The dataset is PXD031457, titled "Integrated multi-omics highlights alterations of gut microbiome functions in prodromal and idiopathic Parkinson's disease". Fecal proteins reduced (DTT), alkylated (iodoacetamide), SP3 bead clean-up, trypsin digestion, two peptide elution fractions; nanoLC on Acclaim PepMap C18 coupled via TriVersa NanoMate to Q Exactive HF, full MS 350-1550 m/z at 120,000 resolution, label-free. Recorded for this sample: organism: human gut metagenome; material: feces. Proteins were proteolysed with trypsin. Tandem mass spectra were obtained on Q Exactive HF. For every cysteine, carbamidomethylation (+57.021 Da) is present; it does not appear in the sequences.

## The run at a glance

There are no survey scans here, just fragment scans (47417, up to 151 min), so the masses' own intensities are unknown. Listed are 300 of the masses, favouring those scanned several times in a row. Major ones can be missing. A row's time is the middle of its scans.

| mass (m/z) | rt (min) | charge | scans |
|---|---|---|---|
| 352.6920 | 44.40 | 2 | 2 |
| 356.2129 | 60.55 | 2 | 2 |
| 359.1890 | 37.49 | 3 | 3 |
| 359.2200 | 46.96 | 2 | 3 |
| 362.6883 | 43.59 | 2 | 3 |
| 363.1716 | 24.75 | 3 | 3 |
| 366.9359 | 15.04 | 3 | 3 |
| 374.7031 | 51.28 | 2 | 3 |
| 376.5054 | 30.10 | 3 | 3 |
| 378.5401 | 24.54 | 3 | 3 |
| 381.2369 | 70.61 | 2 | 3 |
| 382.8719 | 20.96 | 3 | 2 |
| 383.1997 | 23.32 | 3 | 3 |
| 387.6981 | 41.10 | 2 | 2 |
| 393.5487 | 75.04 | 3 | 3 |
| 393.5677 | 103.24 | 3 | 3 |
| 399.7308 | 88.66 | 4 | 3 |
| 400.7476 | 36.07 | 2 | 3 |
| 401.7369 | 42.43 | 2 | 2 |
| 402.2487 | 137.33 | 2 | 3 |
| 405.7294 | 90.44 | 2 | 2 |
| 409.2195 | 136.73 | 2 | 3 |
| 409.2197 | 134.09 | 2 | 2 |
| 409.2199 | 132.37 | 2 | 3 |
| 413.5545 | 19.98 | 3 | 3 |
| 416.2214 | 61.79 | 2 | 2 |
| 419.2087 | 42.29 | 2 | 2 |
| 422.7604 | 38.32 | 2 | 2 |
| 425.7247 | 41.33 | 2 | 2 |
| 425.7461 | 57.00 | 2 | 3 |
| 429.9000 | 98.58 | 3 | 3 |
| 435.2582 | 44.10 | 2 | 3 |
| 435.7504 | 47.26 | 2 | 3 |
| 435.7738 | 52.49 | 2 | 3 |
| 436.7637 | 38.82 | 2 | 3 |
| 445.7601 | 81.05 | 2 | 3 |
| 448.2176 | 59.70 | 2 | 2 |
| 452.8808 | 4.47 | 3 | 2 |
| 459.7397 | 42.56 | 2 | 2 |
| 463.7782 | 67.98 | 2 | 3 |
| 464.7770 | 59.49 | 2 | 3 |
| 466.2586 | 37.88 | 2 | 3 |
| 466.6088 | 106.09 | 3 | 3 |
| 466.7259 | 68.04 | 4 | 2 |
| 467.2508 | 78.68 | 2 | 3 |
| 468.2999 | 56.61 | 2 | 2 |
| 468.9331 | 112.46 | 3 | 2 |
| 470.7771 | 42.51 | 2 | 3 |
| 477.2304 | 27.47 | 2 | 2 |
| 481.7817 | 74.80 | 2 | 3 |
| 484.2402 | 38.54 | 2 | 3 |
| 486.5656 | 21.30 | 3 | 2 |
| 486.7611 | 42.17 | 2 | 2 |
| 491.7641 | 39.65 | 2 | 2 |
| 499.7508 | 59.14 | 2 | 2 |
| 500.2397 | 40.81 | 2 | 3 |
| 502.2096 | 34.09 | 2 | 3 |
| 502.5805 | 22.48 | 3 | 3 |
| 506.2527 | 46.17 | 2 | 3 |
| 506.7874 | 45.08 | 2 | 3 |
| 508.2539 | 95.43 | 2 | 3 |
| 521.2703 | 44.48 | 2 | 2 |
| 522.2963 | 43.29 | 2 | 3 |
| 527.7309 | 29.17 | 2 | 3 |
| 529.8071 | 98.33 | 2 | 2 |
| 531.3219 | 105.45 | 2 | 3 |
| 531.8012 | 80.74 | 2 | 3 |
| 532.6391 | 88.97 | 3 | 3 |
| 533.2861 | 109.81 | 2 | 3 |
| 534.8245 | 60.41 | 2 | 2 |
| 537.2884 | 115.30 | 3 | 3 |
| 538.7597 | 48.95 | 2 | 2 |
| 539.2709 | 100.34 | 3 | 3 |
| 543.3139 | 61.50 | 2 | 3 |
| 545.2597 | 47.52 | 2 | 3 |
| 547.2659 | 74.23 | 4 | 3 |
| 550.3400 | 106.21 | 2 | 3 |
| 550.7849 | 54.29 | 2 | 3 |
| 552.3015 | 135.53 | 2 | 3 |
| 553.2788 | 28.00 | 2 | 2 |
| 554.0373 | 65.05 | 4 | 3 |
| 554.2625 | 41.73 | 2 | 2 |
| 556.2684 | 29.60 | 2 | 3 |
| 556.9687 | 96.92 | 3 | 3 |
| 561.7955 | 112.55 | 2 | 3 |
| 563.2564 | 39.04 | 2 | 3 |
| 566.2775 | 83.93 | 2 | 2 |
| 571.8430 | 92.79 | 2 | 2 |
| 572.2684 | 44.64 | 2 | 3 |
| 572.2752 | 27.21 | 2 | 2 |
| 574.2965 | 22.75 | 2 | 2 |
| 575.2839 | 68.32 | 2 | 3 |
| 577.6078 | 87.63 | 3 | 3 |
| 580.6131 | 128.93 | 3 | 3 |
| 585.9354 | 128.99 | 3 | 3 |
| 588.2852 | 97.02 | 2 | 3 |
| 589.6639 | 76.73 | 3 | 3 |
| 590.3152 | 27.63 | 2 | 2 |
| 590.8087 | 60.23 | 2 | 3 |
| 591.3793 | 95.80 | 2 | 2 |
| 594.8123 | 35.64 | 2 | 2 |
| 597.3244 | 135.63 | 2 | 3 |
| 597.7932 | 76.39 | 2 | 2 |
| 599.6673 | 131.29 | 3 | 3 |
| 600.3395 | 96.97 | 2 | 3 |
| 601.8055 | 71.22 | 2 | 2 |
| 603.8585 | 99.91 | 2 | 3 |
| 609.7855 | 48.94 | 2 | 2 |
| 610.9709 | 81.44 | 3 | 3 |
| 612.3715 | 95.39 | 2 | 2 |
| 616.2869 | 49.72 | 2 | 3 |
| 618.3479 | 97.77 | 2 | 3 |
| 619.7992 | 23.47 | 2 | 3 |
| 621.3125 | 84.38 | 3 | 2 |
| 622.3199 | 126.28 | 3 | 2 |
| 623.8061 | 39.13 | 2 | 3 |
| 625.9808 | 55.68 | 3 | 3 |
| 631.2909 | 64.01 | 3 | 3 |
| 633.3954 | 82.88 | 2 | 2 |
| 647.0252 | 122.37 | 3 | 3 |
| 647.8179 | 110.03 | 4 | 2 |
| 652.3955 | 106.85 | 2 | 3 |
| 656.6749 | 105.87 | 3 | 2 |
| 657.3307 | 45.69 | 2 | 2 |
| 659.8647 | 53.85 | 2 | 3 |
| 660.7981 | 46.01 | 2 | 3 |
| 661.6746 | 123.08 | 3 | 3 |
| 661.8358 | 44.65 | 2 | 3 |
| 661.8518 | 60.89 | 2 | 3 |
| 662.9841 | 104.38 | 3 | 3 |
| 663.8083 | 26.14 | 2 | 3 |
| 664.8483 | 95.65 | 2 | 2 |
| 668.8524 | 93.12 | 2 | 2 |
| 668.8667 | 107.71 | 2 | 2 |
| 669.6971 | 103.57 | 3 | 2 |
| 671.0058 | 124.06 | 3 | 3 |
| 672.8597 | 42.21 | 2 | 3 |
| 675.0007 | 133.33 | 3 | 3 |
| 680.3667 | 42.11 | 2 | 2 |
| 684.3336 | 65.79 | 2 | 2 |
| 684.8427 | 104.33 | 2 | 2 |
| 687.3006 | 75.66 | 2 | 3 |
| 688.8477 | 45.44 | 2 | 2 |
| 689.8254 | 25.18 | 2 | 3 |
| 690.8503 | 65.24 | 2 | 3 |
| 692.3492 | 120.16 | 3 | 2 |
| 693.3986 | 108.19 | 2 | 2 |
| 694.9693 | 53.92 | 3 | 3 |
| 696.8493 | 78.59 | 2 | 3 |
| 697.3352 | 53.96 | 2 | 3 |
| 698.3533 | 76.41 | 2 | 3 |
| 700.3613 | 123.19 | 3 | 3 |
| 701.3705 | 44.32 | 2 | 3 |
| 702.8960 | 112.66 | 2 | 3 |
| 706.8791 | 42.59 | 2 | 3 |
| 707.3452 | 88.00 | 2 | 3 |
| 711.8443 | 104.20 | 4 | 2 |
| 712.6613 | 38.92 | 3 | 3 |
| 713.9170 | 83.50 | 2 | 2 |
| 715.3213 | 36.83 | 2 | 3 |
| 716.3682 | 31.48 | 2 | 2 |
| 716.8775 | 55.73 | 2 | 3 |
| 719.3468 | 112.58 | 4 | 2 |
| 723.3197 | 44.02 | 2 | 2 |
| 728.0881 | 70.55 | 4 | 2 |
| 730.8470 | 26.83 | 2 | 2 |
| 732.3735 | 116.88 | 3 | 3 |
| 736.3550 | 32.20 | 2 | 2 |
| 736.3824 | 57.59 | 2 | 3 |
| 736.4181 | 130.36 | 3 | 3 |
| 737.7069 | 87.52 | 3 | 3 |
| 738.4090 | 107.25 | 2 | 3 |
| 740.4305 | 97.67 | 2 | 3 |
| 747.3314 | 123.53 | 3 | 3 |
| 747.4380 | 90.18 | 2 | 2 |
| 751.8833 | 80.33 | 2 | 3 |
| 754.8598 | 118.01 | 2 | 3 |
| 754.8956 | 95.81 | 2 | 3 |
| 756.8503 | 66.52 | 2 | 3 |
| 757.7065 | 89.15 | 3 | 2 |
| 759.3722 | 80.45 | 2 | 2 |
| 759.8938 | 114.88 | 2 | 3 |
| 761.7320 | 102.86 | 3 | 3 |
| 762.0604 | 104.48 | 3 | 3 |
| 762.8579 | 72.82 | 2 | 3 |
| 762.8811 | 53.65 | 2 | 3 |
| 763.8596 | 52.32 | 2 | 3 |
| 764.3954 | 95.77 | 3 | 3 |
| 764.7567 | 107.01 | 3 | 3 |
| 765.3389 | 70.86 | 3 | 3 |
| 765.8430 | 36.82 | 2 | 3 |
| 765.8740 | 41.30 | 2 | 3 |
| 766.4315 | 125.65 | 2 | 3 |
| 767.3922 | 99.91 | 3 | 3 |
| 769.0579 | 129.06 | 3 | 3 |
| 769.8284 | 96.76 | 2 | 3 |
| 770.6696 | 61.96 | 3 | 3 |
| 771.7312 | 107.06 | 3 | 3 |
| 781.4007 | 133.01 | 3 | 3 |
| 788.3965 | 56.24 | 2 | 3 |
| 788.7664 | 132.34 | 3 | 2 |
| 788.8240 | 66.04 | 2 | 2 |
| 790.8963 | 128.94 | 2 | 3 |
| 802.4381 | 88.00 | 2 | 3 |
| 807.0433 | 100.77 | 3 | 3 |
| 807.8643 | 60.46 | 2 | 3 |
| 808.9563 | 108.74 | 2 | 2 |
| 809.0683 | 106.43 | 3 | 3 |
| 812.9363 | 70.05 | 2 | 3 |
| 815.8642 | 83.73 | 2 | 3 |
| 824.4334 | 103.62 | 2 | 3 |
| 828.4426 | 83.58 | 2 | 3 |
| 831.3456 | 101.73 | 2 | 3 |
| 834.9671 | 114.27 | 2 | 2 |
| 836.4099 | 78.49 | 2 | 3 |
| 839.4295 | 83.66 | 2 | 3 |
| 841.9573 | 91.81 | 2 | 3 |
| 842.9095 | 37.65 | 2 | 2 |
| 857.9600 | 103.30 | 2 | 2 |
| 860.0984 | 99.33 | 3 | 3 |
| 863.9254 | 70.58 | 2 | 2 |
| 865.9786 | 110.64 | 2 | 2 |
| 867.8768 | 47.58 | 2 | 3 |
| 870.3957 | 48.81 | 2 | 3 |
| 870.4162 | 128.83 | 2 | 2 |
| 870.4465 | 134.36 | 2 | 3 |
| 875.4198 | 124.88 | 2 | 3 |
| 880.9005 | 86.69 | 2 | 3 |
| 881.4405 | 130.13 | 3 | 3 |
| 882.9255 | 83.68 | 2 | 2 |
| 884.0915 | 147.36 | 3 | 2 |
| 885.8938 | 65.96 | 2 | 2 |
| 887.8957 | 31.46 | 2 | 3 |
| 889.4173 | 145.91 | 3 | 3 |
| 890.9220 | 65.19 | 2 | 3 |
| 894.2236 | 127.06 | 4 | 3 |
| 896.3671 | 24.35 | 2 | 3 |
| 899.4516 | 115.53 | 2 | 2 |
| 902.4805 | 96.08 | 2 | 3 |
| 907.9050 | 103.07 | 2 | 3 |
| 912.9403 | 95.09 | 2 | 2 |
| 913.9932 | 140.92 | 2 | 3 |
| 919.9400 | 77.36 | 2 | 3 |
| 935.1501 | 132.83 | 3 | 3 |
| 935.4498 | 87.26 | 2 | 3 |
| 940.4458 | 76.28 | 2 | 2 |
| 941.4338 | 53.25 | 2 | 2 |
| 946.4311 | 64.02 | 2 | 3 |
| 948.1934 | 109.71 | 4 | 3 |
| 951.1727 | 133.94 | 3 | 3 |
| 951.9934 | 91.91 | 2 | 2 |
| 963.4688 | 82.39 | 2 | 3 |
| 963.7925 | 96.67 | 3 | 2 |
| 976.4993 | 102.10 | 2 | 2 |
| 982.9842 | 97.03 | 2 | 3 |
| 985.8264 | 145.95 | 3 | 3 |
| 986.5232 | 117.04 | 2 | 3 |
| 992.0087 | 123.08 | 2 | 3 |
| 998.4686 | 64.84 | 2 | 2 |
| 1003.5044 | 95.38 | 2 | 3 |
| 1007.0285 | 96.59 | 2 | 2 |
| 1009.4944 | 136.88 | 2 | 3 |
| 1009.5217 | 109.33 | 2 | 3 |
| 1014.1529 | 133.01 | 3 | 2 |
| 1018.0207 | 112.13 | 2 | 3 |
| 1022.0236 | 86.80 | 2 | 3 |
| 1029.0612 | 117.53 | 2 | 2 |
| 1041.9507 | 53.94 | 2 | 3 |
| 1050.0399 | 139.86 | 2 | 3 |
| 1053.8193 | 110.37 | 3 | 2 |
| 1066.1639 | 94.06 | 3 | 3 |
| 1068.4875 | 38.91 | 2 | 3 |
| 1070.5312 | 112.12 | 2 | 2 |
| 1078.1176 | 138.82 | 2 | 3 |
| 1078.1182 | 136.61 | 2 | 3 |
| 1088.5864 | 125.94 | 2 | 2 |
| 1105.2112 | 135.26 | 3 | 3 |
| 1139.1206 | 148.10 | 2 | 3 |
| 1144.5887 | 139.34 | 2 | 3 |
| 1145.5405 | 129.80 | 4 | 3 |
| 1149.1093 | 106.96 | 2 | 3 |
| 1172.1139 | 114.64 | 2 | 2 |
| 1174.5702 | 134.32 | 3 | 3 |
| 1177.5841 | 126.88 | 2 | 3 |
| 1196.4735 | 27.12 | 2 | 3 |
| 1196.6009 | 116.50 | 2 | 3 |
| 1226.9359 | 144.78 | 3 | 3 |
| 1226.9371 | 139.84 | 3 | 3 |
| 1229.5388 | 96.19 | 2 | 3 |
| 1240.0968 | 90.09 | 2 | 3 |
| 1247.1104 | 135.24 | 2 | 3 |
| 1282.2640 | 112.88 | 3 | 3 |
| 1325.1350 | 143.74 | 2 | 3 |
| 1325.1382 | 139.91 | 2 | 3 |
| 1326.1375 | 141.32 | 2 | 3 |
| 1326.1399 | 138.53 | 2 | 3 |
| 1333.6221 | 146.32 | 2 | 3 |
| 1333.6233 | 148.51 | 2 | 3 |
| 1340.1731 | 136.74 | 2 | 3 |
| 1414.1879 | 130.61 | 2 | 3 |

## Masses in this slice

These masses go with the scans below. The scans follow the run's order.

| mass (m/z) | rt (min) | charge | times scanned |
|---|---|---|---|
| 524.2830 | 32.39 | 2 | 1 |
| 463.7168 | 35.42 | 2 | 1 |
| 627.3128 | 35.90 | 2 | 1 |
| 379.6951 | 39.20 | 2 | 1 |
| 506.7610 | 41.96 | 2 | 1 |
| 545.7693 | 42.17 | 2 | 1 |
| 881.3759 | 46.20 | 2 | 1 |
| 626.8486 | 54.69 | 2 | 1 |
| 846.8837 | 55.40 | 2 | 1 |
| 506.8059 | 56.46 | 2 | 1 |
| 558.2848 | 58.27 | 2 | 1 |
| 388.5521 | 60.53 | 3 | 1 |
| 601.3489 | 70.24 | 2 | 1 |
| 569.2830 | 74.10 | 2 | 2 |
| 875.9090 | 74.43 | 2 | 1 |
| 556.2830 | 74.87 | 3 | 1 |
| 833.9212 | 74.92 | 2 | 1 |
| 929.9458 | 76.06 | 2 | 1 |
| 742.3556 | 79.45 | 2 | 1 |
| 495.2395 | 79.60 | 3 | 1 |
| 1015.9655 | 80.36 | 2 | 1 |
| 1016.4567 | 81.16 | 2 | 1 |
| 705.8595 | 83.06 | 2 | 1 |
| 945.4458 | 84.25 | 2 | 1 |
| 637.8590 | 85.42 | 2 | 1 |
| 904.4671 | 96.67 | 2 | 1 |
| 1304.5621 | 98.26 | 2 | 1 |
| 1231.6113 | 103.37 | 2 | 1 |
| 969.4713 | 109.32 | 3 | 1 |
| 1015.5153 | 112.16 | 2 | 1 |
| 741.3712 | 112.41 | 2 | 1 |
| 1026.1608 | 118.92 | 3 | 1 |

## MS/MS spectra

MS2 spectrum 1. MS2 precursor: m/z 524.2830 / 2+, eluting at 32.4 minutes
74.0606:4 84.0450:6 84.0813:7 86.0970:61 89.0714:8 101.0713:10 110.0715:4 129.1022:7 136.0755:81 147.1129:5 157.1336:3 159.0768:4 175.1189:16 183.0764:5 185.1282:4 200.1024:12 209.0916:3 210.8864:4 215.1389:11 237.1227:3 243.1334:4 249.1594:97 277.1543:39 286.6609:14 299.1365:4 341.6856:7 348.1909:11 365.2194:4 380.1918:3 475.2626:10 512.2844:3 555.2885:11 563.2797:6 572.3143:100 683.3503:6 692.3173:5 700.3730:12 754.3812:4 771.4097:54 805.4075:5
Ion assignments:
immonium Q-NH3	84.0450
immonium L/I	86.0970
immonium Q	101.0713
immonium Y	136.0755
internal IA-CO	157.1336
y1	175.1189
internal IA	185.1282
internal AQ	200.1024
a2	249.1594
b2	277.1543
y6 2+	286.6609
internal PGGS	299.1365
y7-H2O 2+	341.6856
b3	348.1909
y5	475.2626
b5-H2O	555.2885
y6	572.3143
y7-NH3	683.3503
y7	700.3730
y8-NH3	754.3812
y8	771.4097
Proposed sequence: YIAQPGGSVR, very strong, 99%

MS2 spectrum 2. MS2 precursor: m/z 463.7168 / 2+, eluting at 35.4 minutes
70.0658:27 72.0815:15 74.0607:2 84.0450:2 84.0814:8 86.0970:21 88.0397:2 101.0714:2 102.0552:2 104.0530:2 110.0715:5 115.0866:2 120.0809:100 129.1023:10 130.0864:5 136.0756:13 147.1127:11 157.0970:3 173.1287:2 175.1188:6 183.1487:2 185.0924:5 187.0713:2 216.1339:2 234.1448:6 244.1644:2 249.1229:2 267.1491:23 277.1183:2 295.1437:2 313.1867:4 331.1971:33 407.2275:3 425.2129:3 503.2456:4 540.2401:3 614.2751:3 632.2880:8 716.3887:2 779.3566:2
Ion assignments:
immonium P	70.0658
immonium E-H2O	84.0450
immonium K-NH3	84.0814
immonium D	88.0397
immonium E	102.0552
immonium F	120.0809
y1-H2O	129.1023
y1-NH3	130.0864
y1	147.1127
internal PS-CO	157.0970
internal PS	185.0924
internal EG	187.0713
y2-H2O	216.1339
y2	234.1448
internal FE-CO	249.1229
a2	267.1491
internal FE	277.1183
b2	295.1437
y3-H2O	313.1867
y3	331.1971
y5	503.2456
y6-H2O	614.2751
y6	632.2880
y7	779.3566
Proposed sequence: FFEGDPSK, very strong, 99%

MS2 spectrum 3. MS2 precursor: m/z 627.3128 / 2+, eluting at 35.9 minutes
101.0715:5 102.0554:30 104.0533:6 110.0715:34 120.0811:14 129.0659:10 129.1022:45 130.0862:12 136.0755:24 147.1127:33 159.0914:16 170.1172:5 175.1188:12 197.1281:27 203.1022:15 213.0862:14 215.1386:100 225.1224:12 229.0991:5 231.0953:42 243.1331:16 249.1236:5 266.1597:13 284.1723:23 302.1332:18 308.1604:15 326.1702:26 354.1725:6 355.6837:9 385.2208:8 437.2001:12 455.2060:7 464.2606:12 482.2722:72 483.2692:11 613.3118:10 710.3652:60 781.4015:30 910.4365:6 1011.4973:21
Ion assignments:
a1	102.0554
immonium M	104.0533
immonium H	110.0715
y1-H2O	129.1022
y1-NH3	130.0862
y1	147.1127
internal TE-CO	203.1022
internal TE-H2O	213.0862
a2	215.1386
b2-H2O	225.1224
internal PM	229.0991
internal TE	231.0953
b2	243.1331
y2-H2O	266.1597
y2	284.1723
internal TEA	302.1332
b3-H2O	326.1702
y6 2+	355.6837
y3	385.2208
b4-H2O	455.2060
y4-H2O	464.2606
y4	482.2722
y5	613.3118
y6	710.3652
y7	781.4015
y8	910.4365
y9	1011.4973
Proposed sequence: EITEAPMPTHK, very strong, 99%

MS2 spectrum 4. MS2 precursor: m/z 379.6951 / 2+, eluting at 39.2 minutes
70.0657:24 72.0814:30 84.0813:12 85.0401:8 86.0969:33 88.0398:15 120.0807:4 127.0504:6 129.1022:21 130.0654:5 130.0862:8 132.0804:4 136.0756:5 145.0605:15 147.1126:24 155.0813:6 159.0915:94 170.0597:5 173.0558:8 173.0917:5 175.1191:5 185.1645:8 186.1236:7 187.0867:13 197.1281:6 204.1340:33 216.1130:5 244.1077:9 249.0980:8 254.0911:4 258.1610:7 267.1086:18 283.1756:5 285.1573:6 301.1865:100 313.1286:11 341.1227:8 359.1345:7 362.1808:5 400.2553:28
Ion assignments:
immonium P	70.0657
immonium V	72.0814
immonium K-NH3	84.0813
a1	88.0398
y1-H2O	129.1022
y1-NH3	130.0862
a2	145.0605
y1	147.1126
internal PG	155.0813
immonium W	159.0915
b2	173.0558
y2-H2O	186.1236
internal VP	197.1281
y2	204.1340
internal GW-CO	216.1130
internal GW	244.1077
y3-H2O	283.1756
y5-NH3 2+	285.1573
y3	301.1865
b3-H2O	341.1227
b3	359.1345
y4	400.2553
Proposed sequence: DGWVPGK, moderate, 75%

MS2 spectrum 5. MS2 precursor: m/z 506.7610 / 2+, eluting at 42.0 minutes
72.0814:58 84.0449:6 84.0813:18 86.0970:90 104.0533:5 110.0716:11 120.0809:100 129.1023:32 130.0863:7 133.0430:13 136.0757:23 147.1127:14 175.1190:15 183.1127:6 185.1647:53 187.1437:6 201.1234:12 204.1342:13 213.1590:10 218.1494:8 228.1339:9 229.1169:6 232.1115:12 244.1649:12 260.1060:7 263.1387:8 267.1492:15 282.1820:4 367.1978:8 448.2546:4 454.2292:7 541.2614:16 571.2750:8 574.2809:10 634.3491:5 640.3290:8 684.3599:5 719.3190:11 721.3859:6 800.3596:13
Ion assignments:
immonium V	72.0814
immonium K-NH3	84.0813
immonium L/I	86.0970
y1-H2O	129.1023
y1-NH3	130.0863
immonium C(cam)	133.0430
immonium Y	136.0757
y1	147.1127
a2	185.1647
y2	204.1342
b2	213.1590
internal CV-CO	232.1115
internal CV	260.1060
y3	367.1978
y4	454.2292
y5	541.2614
y6	640.3290
y7	800.3596
Proposed sequence: VICVSSYGK, very strong, 99%

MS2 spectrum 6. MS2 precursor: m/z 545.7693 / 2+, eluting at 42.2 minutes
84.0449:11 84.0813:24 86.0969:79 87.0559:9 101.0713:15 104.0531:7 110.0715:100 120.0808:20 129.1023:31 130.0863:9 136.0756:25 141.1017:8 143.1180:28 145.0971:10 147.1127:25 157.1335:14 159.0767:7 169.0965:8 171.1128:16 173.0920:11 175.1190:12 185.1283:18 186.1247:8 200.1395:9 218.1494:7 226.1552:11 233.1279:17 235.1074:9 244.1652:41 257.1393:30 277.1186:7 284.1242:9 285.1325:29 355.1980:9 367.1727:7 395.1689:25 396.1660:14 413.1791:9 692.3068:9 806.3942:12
Ion assignments:
immonium E-H2O	84.0449
immonium K-NH3	84.0813
immonium Q	101.0713
immonium H	110.0715
immonium F	120.0808
y1-H2O	129.1023
y1-NH3	130.0863
y1	147.1127
y2-H2O	226.1552
y2	244.1652
a2	257.1393
b2	285.1325
y3-NH3	355.1980
b3-H2O	396.1660
y7	806.3942
Proposed sequence: HFEFGTQPK, strong, 90%

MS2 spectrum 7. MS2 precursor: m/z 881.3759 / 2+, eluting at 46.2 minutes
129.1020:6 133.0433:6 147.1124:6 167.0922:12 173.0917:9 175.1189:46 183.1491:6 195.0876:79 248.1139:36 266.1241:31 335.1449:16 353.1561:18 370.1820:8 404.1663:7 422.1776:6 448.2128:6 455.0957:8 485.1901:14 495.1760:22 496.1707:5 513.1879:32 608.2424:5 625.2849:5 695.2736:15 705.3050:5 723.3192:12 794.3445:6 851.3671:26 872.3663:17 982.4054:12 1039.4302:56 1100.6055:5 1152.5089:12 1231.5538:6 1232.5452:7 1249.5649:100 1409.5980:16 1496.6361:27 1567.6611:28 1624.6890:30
Ion assignments:
immonium C(cam)	133.0433
a2	167.0922
y1	175.1189
b2	195.0876
b3-H2O	248.1139
b3	266.1241
b4-H2O	335.1449
b4	353.1561
y4	448.2128
a5	485.1901
b5-H2O	495.1760
b5	513.1879
y5	608.2424
y12 2+	625.2849
y6	695.2736
y13 2+	705.3050
b7	723.3192
y7	794.3445
y8	851.3671
precursor-H2O 2+	872.3663
y9	982.4054
y10	1039.4302
y11	1152.5089
y12-H2O	1231.5538
y12-NH3	1232.5452
y12	1249.5649
y13	1409.5980
y14	1496.6361
y15	1567.6611
y16	1624.6890
Proposed sequence: HGASCPIGMGVSCSADR, very strong, 99%

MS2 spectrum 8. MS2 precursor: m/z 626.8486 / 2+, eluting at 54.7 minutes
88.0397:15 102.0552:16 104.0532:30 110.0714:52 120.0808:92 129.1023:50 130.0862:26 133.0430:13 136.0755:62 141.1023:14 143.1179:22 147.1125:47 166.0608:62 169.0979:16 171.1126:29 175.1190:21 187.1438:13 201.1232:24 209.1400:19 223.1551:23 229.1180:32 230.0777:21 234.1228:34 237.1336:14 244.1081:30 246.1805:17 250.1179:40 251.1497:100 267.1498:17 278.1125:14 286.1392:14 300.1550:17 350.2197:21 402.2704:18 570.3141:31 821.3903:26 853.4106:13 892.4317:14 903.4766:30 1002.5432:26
Ion assignments:
immonium D	88.0397
immonium E	102.0552
immonium H	110.0714
y1-H2O	129.1023
y1-NH3	130.0862
y1	147.1125
a2	223.1551
y2	246.1805
b2	251.1497
internal VEG	286.1392
b3	350.2197
y4	402.2704
y9	903.4766
y10	1002.5432
Proposed sequence: IHVGDTVEGVVK, very strong, 99%

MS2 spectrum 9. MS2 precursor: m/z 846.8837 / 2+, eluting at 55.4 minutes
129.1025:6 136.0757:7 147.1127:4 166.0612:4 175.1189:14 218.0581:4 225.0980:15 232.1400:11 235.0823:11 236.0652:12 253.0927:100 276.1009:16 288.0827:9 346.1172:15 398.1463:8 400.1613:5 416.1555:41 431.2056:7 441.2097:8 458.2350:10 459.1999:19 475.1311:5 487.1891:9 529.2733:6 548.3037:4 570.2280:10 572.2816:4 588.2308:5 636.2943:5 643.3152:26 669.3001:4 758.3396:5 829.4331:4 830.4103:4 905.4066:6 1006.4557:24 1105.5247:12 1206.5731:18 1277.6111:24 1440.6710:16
Ion assignments:
immonium Y	136.0757
y1	175.1189
a2	225.0980
y2	232.1400
b2-H2O	235.0823
b2	253.0927
b3-H2O	398.1463
b3	416.1555
y4-NH3	441.2097
y4	458.2350
a4	459.1999
b4	487.1891
y5	529.2733
b5-H2O	570.2280
y6	643.3152
b6-H2O	669.3001
y7	758.3396
y8	905.4066
y9	1006.4557
y10	1105.5247
y11	1206.5731
y12	1277.6111
y13	1440.6710
Proposed sequence: DHYATVTFDNAPEGR, very strong, 99%

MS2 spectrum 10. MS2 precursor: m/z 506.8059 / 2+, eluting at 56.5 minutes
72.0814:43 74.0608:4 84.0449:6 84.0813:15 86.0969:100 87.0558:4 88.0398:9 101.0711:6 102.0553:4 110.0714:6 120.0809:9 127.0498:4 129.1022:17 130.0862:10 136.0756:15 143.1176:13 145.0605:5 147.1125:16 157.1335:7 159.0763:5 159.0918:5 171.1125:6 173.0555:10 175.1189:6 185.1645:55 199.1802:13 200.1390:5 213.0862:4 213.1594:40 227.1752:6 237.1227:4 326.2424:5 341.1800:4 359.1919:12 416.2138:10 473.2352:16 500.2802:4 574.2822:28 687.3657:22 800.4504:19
Ion assignments:
immonium V	72.0814
immonium T	74.0608
immonium K-NH3	84.0813
immonium L/I	86.0969
immonium D	88.0398
y1-H2O	129.1022
y1-NH3	130.0862
y1	147.1125
internal TG	159.0763
a2	185.1645
internal LI-CO	199.1802
internal PD	213.0862
b2	213.1594
internal LI	227.1752
y5 2+	237.1227
b3	326.2424
y3-H2O	341.1800
y3	359.1919
y4	416.2138
y5	473.2352
y6	574.2822
y7	687.3657
y8	800.4504
Proposed sequence: VLILTGGPDK, very strong, 99%

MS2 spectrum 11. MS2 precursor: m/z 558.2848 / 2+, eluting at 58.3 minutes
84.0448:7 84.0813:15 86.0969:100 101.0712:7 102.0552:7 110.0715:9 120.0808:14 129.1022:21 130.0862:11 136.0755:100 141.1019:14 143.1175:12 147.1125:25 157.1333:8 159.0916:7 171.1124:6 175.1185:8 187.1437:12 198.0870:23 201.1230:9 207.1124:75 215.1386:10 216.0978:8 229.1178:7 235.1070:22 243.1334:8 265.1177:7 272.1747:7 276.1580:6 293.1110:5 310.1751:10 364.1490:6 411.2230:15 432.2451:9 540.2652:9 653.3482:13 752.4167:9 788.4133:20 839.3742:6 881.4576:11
Ion assignments:
immonium E-H2O	84.0448
immonium K-NH3	84.0813
immonium L/I	86.0969
immonium E	102.0552
y1-H2O	129.1022
y1-NH3	130.0862
immonium Y	136.0755
y1	147.1125
internal EV-CO	201.1230
a2	207.1124
internal LE-CO	215.1386
internal EV	229.1178
b2	235.1070
internal LE	243.1334
internal TY	265.1177
internal YE	293.1110
y2	310.1751
b3	364.1490
y3	411.2230
y4	540.2652
y5	653.3482
y6	752.4167
y7	881.4576
Proposed sequence: AYEVLETYK, very strong, 99%

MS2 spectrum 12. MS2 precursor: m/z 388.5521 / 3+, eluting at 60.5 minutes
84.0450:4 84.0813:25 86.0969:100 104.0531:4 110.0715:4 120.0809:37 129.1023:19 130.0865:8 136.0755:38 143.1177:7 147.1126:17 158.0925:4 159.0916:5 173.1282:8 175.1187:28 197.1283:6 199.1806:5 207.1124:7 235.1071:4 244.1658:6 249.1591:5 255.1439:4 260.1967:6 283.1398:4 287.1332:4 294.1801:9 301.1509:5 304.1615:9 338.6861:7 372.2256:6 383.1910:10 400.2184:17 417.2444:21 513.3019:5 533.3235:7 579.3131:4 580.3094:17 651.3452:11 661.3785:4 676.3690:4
Ion assignments:
immonium E-H2O	84.0450
immonium K-NH3	84.0813
immonium L/I	86.0969
immonium Y	136.0755
y1-NH3	158.0925
y1	175.1187
internal AY-CO	207.1124
internal AY	235.1071
b3-H2O	283.1398
y2-NH3	287.1332
b3	301.1509
y2	304.1615
a4	372.2256
b4-NH3	383.1910
b4	400.2184
y3	417.2444
b5	513.3019
y4	580.3094
y5	651.3452
Proposed sequence: KGDVIAYIER, very strong, 99%

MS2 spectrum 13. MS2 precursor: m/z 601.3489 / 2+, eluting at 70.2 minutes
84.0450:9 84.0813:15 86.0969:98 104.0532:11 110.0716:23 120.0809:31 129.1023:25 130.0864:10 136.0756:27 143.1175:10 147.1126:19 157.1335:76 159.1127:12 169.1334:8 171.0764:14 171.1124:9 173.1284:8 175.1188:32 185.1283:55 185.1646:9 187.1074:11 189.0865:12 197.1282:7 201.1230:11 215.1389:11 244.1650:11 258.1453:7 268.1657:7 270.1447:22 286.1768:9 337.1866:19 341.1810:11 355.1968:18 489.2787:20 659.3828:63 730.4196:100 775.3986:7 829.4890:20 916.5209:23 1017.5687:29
Ion assignments:
immonium L/I	86.0969
internal VA-CO	143.1175
a2	157.1335
internal SV-CO	159.1127
internal TS-H2O	171.0764
internal VA	171.1124
internal IS-CO	173.1284
y1	175.1188
b2	185.1283
internal SV	187.1074
internal TS	189.0865
internal IT-H2O	197.1282
internal IS	201.1230
internal IT	215.1389
internal SVA	258.1453
b3-H2O	268.1657
b3	286.1768
b4-H2O	355.1968
y4	489.2787
y6	659.3828
y7	730.4196
y8	829.4890
y9	916.5209
y10	1017.5687
Proposed sequence: AITSVAGISNLR, very strong, 99%

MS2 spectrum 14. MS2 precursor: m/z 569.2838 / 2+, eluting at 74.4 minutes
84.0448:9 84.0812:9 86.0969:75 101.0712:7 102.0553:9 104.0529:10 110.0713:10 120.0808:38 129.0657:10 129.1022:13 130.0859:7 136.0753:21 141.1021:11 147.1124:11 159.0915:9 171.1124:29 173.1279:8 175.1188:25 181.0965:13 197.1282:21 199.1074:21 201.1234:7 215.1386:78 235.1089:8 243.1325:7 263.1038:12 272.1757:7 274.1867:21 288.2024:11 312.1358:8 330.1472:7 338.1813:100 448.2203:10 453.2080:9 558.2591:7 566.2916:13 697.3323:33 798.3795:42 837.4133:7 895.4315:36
Ion assignments:
immonium E-H2O	84.0448
immonium L/I	86.0969
a1	102.0553
immonium M	104.0529
immonium Y	136.0753
internal PT-CO	171.1124
y1	175.1188
internal PT-H2O	181.0965
internal PT	199.1074
a2	215.1386
b2	243.1325
internal PTM-H2O	312.1358
internal PTM	330.1472
y2	338.1813
y7 2+	448.2203
y3	453.2080
internal PTMLD	558.2591
y4	566.2916
y5	697.3323
y6	798.3795
y7	895.4315
Proposed sequence: ELPTMLDYR, very weak, 35%; EIPTMLDYR, very weak, 30%; ELPTMIDYR, very weak, 30%

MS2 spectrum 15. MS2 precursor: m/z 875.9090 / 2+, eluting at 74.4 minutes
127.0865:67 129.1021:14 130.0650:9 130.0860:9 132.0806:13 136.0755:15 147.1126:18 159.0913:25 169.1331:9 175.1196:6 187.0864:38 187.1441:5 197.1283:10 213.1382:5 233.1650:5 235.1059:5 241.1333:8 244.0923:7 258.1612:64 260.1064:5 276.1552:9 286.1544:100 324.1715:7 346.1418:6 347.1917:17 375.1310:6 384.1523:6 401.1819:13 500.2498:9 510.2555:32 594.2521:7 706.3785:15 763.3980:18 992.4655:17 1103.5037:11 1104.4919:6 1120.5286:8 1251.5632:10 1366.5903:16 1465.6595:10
Ion assignments:
y1-H2O	129.1021
y1-NH3	130.0860
immonium Y	136.0755
y1	147.1126
a2	187.1441
b2-H2O	197.1283
Proposed sequence: ITTYDEYLASDEMAK via the M+1 peak, weak, 60%; MERDRAQLM[+15.9949]AEQEK, very weak, 10%

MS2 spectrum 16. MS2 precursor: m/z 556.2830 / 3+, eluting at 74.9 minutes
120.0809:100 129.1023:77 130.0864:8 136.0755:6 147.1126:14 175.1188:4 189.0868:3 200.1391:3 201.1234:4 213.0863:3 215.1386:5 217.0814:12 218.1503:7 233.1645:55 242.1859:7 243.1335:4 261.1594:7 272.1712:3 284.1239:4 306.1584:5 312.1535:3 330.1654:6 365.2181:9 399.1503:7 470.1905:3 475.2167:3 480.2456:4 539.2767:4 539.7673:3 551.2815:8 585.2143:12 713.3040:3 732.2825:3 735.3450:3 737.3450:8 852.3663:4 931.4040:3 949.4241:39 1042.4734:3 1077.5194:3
Ion assignments:
immonium F	120.0809
y1-H2O	129.1023
y1-NH3	130.0864
y1	147.1126
internal TD-CO	189.0868
y2-H2O	200.1391
y2-NH3	201.1234
internal PD	213.0863
internal IT	215.1386
internal TD	217.0814
y2	218.1503
a2	233.1645
internal IK	242.1859
b2	261.1594
internal PDA	284.1239
internal ITD-H2O	312.1535
internal ITD	330.1654
y3	365.2181
internal PDAD	399.1503
internal PDADA	470.1905
y9 2+	475.2167
y4	480.2456
y5	551.2815
internal PDADAD	585.2143
y7	737.3450
y8	852.3663
y9	949.4241
y10	1077.5194
Proposed sequence: FITDIKPDADADFAK, very strong, 99%

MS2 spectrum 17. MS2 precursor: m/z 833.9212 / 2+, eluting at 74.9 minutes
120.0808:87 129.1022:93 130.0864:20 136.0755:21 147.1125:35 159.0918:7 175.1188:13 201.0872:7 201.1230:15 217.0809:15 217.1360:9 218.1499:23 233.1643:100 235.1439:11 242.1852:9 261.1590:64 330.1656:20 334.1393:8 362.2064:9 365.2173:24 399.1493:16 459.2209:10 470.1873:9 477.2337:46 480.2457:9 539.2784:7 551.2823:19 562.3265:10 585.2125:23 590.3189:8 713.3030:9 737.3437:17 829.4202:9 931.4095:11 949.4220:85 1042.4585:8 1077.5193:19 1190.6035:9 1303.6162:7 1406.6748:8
Same neutral mass as scan 16, in a different charge state and at about the same time. The peaks in common include that scan's y1, y2, y3, y4, y5, y7, y9 and y10.
Ion assignments:
immonium F	120.0808
y1-H2O	129.1022
y1-NH3	130.0864
y1	147.1125
y2-NH3	201.1230
internal TD	217.0809
y2	218.1499
a2	233.1643
internal IK	242.1852
b2	261.1590
internal ITD	330.1656
internal ADF	334.1393
b3	362.2064
y3	365.2173
internal PDAD	399.1493
b4-H2O	459.2209
internal PDADA	470.1873
b4	477.2337
y4	480.2457
y5	551.2823
a5	562.3265
internal PDADAD	585.2125
b5	590.3189
y7	737.3437
y9-H2O	931.4095
y9	949.4220
y10	1077.5193
y11	1190.6035
y13	1406.6748
Proposed sequence: FITDIKPDADADFAK, very strong, 99%

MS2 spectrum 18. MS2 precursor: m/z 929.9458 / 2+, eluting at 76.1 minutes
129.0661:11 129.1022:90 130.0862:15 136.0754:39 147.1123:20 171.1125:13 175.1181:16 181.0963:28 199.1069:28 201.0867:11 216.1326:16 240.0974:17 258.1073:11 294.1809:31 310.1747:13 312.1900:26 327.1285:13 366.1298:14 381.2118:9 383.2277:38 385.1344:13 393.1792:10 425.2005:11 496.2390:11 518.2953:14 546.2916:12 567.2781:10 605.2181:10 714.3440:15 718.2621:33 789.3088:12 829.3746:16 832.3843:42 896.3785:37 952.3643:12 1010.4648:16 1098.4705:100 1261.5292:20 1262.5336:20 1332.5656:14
Ion assignments:
y1-H2O	129.1022
y1-NH3	130.0862
immonium Y	136.0754
y1	147.1123
b2-NH3	199.1069
b2	216.1326
internal ADA	258.1073
internal PTL-H2O	294.1809
y2	310.1747
internal PTL	312.1900
y3	381.2118
internal PTLA	383.2277
internal PGDD	385.1344
y4	496.2390
internal PTLAY	546.2916
y5	567.2781
y6	714.3440
y7	829.3746
y10	1098.4705
y11	1261.5292
y11 M+1	1262.5336
y12	1332.5656
Proposed sequence: SKPTLAYPGDDFADAYK, very strong, 99%

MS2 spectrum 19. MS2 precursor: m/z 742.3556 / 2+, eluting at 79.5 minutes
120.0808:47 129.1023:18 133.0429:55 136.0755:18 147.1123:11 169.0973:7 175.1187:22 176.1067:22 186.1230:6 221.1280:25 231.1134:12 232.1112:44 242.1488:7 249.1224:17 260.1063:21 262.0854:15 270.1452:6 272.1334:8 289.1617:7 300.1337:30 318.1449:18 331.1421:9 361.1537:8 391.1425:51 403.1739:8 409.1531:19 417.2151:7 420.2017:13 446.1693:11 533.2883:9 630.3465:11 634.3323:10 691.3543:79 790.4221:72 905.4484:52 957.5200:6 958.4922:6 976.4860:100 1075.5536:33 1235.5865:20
Ion assignments:
immonium F	120.0808
immonium C(cam)	133.0429
y1	175.1187
a2	221.1280
b2-H2O	231.1134
internal CV-CO	232.1112
b2	249.1224
internal CV	260.1063
internal TC	262.0854
y2-NH3	272.1334
y2	289.1617
internal CVA	331.1421
internal TCV	361.1537
b3-H2O	391.1425
y3-NH3	403.1739
b3	409.1531
y3	420.2017
internal CVAD	446.1693
y4	533.2883
y5	634.3323
y6	691.3543
y7	790.4221
y8	905.4484
y9	976.4860
y10	1075.5536
y11	1235.5865
Proposed sequence: FTCVADVGTIMNR, very strong, 99%

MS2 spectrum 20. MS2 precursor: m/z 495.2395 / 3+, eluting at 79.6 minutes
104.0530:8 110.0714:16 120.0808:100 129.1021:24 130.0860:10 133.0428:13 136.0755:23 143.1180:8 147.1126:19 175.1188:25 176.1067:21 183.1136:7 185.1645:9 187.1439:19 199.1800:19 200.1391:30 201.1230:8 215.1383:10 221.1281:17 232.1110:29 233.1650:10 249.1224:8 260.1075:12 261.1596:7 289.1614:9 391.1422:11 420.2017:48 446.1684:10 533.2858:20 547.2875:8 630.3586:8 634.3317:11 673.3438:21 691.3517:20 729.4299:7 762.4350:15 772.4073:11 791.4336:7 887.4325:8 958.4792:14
The same neutral mass as scan 19, at another charge and at about the same time. Recurring here: that scan's b2, y1, y2, y3, y4, y5 and y6.
Ion assignments:
immonium M	104.0530
immonium F	120.0808
immonium C(cam)	133.0428
y1	175.1188
internal TI-CO	187.1439
internal TI	215.1383
a2	221.1281
internal CV-CO	232.1110
b2	249.1224
internal CV	260.1075
y2	289.1614
b3-H2O	391.1422
y3	420.2017
internal CVAD	446.1684
y4	533.2858
y5	634.3317
y6-H2O	673.3438
y6	691.3517
y7-H2O	772.4073
y8-H2O	887.4325
y9-H2O	958.4792
Proposed sequence: FTCVADVGTIMNR, very strong, 99%

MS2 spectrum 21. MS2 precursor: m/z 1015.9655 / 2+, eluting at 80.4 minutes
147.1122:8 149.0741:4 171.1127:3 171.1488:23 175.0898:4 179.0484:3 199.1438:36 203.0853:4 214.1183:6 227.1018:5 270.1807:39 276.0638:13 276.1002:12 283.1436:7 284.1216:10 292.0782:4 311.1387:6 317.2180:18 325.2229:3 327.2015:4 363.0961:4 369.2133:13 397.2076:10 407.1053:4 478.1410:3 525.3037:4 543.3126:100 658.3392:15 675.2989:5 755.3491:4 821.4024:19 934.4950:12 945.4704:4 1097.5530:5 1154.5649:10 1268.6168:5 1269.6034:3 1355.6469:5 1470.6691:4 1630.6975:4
Ion assignments:
y1	147.1122
internal VA	171.1127
a2	171.1488
internal AM-CO	175.0898
b2	199.1438
internal AM	203.0853
internal PE	227.1018
b3	270.1807
internal CD	276.0638
internal PEG	284.1216
internal MC	292.0782
y3	317.2180
internal CDS	363.0961
internal PEGI	397.2076
internal MCD	407.1053
internal AMCD	478.1410
y5-H2O	525.3037
y5	543.3126
y6	658.3392
y7	821.4024
y8	934.4950
y9	1097.5530
y10	1154.5649
y11	1268.6168
y12	1355.6469
y13	1470.6691
y14	1630.6975
Proposed sequence: VVAMCDSNGYIYDPEGIK, very strong, 99%

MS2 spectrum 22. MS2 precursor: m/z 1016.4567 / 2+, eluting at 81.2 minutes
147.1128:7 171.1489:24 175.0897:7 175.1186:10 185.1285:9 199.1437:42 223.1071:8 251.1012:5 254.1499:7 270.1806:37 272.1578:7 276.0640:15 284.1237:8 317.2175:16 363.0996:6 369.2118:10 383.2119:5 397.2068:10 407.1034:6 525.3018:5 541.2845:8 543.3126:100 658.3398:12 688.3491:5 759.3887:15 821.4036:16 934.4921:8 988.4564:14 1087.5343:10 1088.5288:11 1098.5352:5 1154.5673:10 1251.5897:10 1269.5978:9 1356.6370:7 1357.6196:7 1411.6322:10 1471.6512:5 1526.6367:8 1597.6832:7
Compared with scan 21, the neutral mass is about 0.98 Da heavier. Shared peaks include that scan's b3, y1, y3, y5, y6, y7, y8 and y10. Moved by the same mass: scan 21's y11 to 1269.5978, y12 to 1356.6370, y13 to 1471.6512.
Ion assignments:
y1	147.1128
a2	171.1489
b2	199.1437
b3	270.1806
internal CD	276.0640
internal PEG	284.1237
y3	317.2175
b4-H2O	383.2119
internal PEGI	397.2068
internal MCD	407.1034
y5-H2O	525.3018
y5	543.3126
y6	658.3398
y7	821.4036
y8	934.4921
y10	1154.5673
y11-H2O	1251.5897
y11	1269.5978
y12	1356.6370
y13	1471.6512
Proposed sequence: VVAMCDSN[+0.9840]GYIYDPEGIK, very strong, 98%

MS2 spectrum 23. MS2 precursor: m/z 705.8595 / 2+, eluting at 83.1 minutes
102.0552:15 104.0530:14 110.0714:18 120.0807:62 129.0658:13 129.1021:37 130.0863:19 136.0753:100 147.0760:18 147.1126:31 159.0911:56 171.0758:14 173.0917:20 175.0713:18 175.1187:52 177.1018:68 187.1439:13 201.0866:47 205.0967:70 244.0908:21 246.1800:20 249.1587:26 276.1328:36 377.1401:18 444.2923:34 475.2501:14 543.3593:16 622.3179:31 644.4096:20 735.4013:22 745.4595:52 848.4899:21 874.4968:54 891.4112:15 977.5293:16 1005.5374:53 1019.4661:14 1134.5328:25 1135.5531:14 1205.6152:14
Ion assignments:
immonium E	102.0552
immonium F	120.0807
y1-H2O	129.1021
y1-NH3	130.0863
a2	147.0760
y1	147.1126
b2	175.0713
b3-H2O	244.0908
y2	246.1800
y4	475.2501
y5	622.3179
y6	735.4013
y7	848.4899
y8	977.5293
Proposed sequence: SSSTAELIFNDVK, very strong, 99%

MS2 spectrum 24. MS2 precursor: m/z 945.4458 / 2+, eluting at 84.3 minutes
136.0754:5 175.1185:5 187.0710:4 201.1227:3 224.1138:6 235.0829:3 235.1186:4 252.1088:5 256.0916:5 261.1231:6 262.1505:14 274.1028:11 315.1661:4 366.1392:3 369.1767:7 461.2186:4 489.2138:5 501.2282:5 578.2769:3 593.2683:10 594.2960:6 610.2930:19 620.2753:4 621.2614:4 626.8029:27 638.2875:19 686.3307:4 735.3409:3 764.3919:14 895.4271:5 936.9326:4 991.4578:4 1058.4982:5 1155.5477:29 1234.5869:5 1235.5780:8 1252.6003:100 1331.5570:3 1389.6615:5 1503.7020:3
Ion assignments:
immonium Y	136.0754
y1	175.1185
b2	187.0710
internal SL	201.1227
internal NH-CO	224.1138
internal HP	235.1186
internal NH	252.1088
b3-H2O	256.0916
internal PY	261.1231
y2	262.1505
b3	274.1028
internal SLN	315.1661
b4-H2O	369.1767
internal PPYM	489.2138
b5	501.2282
y9 2+	578.2769
a6	610.2930
b6-H2O	620.2753
b6-NH3	621.2614
y10 2+	626.8029
b6	638.2875
y11-H2O 2+	686.3307
b7	735.3409
y6	764.3919
y7	895.4271
precursor-NH3 2+	936.9326
y8	1058.4982
y9	1155.5477
y10-H2O	1234.5869
y10-NH3	1235.5780
y10	1252.6003
y11	1389.6615
y12	1503.7020
Proposed sequence: DASLNHPPYMPYLESR, very strong, 99%

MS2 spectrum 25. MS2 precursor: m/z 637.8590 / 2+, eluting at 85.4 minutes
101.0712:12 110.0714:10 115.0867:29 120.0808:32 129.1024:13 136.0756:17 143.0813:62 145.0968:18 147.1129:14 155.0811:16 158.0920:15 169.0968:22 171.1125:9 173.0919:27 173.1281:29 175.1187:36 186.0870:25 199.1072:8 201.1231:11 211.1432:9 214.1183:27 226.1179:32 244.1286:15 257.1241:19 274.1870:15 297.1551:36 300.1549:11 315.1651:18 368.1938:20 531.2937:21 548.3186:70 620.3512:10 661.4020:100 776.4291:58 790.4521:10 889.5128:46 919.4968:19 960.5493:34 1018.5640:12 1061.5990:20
Ion assignments:
a2	115.0867
immonium Y	136.0756
b2	143.0813
y1-NH3	158.0920
internal SL-CO	173.1281
y1	175.1187
internal SL	201.1231
internal IP	211.1432
b3	214.1183
y4	548.3186
y5	661.4020
y6	790.4521
y9	1061.5990
Proposed sequence: AAAASLEIPLYR, very strong, 99%

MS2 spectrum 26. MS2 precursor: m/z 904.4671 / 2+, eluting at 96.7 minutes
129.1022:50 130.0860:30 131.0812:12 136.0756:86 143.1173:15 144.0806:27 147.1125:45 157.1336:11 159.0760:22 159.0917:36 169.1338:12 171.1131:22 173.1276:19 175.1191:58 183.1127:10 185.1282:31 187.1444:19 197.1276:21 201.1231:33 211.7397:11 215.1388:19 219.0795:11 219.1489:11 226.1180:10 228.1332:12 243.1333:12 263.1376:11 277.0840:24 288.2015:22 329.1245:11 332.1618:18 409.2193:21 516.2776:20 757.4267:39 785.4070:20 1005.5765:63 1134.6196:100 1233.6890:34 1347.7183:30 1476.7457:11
Ion assignments: -
Proposed sequence: none found

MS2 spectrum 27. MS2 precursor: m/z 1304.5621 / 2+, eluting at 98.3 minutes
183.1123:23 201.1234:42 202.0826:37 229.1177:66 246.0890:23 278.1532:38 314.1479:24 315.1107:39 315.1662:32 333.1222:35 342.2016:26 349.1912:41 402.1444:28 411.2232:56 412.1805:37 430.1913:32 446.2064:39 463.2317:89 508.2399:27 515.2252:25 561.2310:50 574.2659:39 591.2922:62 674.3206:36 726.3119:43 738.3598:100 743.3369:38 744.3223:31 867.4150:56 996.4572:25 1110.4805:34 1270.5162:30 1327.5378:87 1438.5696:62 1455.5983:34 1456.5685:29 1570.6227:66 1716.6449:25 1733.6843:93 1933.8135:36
Ion assignments:
a2	201.1234
internal SN	202.0826
b2	229.1177
internal NM	246.0890
y2	278.1532
internal QNA	314.1479
internal SNM-H2O	315.1107
internal LSN	315.1662
internal SNM	333.1222
b3	342.2016
y3	349.1912
b4-H2O	411.2232
internal DLSN	430.1913
y4-NH3	446.2064
y4	463.2317
y5-NH3	574.2659
y5	591.2922
b6	674.3206
y6	738.3598
b7-H2O	743.3369
b7-NH3	744.3223
y9	1110.4805
y10	1270.5162
y11	1327.5378
y12-NH3	1438.5696
y12	1455.5983
y13	1570.6227
y14-NH3	1716.6449
y14	1733.6843
y16	1933.8135
Proposed sequence: IDLSNMSIYDQGCNEEFQNAMK via the M+1 peak, very strong, 99%

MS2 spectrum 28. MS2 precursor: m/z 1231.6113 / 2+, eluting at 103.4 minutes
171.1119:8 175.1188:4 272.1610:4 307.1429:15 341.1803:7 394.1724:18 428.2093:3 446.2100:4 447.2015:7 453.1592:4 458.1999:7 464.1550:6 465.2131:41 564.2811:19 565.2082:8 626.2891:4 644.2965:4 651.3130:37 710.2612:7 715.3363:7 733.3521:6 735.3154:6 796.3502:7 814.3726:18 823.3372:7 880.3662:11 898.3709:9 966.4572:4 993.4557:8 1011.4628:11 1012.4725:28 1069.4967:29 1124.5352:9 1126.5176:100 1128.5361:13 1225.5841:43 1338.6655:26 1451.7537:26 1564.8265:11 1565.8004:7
Ion assignments:
b2	171.1119
b3	272.1610
y2	307.1429
b4-H2O	341.1803
y3	394.1724
b5-H2O	428.2093
y4-H2O	447.2015
internal SSDY	453.1592
y4	465.2131
y5	564.2811
y6	651.3130
b8	735.3154
y7	814.3726
b9-H2O	880.3662
b9	898.3709
b10-H2O	993.4557
b10	1011.4628
y9	1012.4725
y10	1069.4967
b11	1124.5352
y11	1126.5176
y12	1225.5841
y13	1338.6655
y14	1451.7537
y15	1564.8265
Proposed sequence: GITSSSSDYILLVGGPTYSVASCK, very strong, 99%

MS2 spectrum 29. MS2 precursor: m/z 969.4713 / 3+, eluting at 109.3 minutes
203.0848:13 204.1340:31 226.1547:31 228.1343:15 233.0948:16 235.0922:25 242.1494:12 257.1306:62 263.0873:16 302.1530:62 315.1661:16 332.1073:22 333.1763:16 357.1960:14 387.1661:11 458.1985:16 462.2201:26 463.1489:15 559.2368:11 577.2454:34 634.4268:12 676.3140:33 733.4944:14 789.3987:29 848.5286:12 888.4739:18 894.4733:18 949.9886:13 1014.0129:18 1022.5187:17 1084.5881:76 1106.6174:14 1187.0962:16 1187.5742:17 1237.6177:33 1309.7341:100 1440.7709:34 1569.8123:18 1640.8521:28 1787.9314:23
Ion assignments:
internal AM	203.0848
y2	204.1340
internal PK	226.1547
internal VQ	228.1343
internal MT	233.0948
internal MM-CO	235.0922
internal MM	263.0873
b3	302.1530
y3-H2O	315.1661
internal TDD	332.1073
y3	333.1763
internal MPK	357.1960
y4	462.2201
internal MTDD	463.1489
y5-H2O	559.2368
y5	577.2454
internal PKPVVI	634.4268
y6	676.3140
y7	789.3987
y8	888.4739
y16 2+	894.4733
y17-NH3 2+	949.9886
y18-NH3 2+	1014.0129
y18 2+	1022.5187
y10	1084.5881
y21 2+	1187.0962
y22 2+	1237.6177
y12	1309.7341
y13	1440.7709
y14	1569.8123
y15	1640.8521
y16	1787.9314
Proposed sequence: VAMMTDDVQQFAEMPKPVVIVDEEGK, very strong, 99%

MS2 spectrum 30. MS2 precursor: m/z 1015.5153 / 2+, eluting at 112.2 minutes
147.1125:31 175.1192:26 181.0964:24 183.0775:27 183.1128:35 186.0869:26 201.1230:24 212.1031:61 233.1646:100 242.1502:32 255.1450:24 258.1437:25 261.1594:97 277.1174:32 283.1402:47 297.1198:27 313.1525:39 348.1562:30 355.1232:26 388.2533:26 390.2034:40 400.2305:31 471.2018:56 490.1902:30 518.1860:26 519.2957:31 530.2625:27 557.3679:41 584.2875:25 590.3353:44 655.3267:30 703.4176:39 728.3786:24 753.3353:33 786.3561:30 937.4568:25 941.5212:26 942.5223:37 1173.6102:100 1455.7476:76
Ion assignments:
y1	147.1125
internal AN	186.0869
internal NP	212.1031
a2	233.1646
internal LQ	242.1502
y2-NH3	258.1437
b2	261.1594
internal FE	277.1174
internal ANP	283.1402
internal FEA	348.1562
y3	388.2533
b3	390.2034
internal PCNV	471.2018
y4	519.2957
y9-NH3 2+	530.2625
internal PCNVL	584.2875
y5	590.3353
internal PCNVLA	655.3267
y6	703.4176
y14 2+	728.3786
y10	1173.6102
y14	1455.7476
Proposed sequence: LFEANPGGAPCNVLAMLQK, very strong, 99%

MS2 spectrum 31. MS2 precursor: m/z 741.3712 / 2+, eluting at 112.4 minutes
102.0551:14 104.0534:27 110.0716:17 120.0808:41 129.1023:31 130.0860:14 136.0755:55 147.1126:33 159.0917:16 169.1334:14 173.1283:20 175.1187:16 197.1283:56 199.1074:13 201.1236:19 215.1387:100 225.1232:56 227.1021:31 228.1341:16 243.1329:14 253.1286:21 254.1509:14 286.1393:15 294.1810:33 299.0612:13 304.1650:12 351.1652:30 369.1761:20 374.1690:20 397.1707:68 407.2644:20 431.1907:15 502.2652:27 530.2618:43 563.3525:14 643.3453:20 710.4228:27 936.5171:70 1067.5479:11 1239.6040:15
Ion assignments:
a1	102.0551
immonium M	104.0534
immonium F	120.0808
y1-H2O	129.1023
y1-NH3	130.0860
y1	147.1126
internal PE-CO	199.1074
a2	215.1387
b2-H2O	225.1232
internal PE	227.1021
b2	243.1329
internal LGD	286.1393
y2	294.1810
internal FGV	304.1650
internal PEF	374.1690
b4-H2O	397.1707
y3	407.2644
internal PEFG	431.1907
internal PEFGV	530.2618
y5	563.3525
internal PEFGVI	643.3453
y6	710.4228
y8	936.5171
y9	1067.5479
y11	1239.6040
Proposed sequence: ELGDMPEFGVIFK, very strong, 99%

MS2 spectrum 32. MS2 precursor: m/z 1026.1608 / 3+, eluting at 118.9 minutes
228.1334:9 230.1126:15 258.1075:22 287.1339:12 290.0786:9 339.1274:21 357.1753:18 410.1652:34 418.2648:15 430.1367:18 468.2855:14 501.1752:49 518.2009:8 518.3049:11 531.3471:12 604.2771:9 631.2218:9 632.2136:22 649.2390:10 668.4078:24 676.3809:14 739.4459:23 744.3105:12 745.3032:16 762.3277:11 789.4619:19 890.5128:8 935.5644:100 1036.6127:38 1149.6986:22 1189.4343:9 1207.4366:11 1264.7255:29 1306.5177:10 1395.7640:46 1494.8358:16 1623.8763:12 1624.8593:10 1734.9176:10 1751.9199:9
Ion assignments:
internal VQ	228.1334
b2	230.1126
internal QE	258.1075
b3	287.1339
internal CE	290.0786
internal VQE	357.1753
y4	418.2648
b4-NH3	430.1367
y9 2+	468.2855
b5-NH3	501.1752
b5	518.2009
internal PVAHL	518.3049
y5	531.3471
b6-NH3	632.2136
b6	649.2390
y6	668.4078
y7	739.4459
b7-H2O	744.3105
b7-NH3	745.3032
b7	762.3277
y9	935.5644
y10	1036.6127
y11	1149.6986
y12	1264.7255
b12-H2O	1306.5177
y13	1395.7640
y14	1494.8358
y15	1623.8763
y16-NH3	1734.9176
y16	1751.9199
Proposed sequence: QTGCAMLCESSVQEVMDLTPVAHLSAIK via the M+1 peak, very strong, 99%

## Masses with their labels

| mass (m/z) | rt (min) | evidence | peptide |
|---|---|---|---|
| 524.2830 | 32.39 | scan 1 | YIAQPGGSVR |
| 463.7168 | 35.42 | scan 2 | FFEGDPSK |
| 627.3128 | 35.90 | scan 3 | EITEAPMPTHK |
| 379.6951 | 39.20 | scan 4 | DGWVPGK (uncertain) |
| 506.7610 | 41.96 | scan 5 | VICVSSYGK |
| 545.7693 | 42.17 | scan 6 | HFEFGTQPK |
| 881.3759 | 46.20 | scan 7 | HGASCPIGMGVSCSADR |
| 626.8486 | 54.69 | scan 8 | IHVGDTVEGVVK |
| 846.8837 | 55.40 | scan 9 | DHYATVTFDNAPEGR |
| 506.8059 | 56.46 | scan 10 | VLILTGGPDK |
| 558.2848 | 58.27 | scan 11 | AYEVLETYK |
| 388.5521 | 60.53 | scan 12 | KGDVIAYIER |
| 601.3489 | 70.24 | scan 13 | AITSVAGISNLR |
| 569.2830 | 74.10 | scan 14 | ELPTMLDYR (I or L uncertain) |
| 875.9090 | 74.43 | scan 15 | ITTYDEYLASDEMAK via the M+1 peak (uncertain) |
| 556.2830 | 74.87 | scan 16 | FITDIKPDADADFAK |
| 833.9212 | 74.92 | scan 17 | FITDIKPDADADFAK |
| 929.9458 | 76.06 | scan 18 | SKPTLAYPGDDFADAYK |
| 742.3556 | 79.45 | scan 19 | FTCVADVGTIMNR |
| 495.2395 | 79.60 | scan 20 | FTCVADVGTIMNR |
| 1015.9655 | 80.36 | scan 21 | VVAMCDSNGYIYDPEGIK |
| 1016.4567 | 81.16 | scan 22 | VVAMCDSN[+0.9840]GYIYDPEGIK |
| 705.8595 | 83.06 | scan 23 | SSSTAELIFNDVK |
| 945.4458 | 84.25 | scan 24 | DASLNHPPYMPYLESR |
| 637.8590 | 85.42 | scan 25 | AAAASLEIPLYR |
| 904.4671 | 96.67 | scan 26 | not assigned |
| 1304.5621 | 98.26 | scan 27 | IDLSNMSIYDQGCNEEFQNAMK via the M+1 peak |
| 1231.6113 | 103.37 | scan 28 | GITSSSSDYILLVGGPTYSVASCK |
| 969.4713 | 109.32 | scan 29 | VAMMTDDVQQFAEMPKPVVIVDEEGK |
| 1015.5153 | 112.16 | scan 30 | LFEANPGGAPCNVLAMLQK |
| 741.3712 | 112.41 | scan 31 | ELGDMPEFGVIFK |
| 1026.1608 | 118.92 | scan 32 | QTGCAMLCESSVQEVMDLTPVAHLSAIK via the M+1 peak |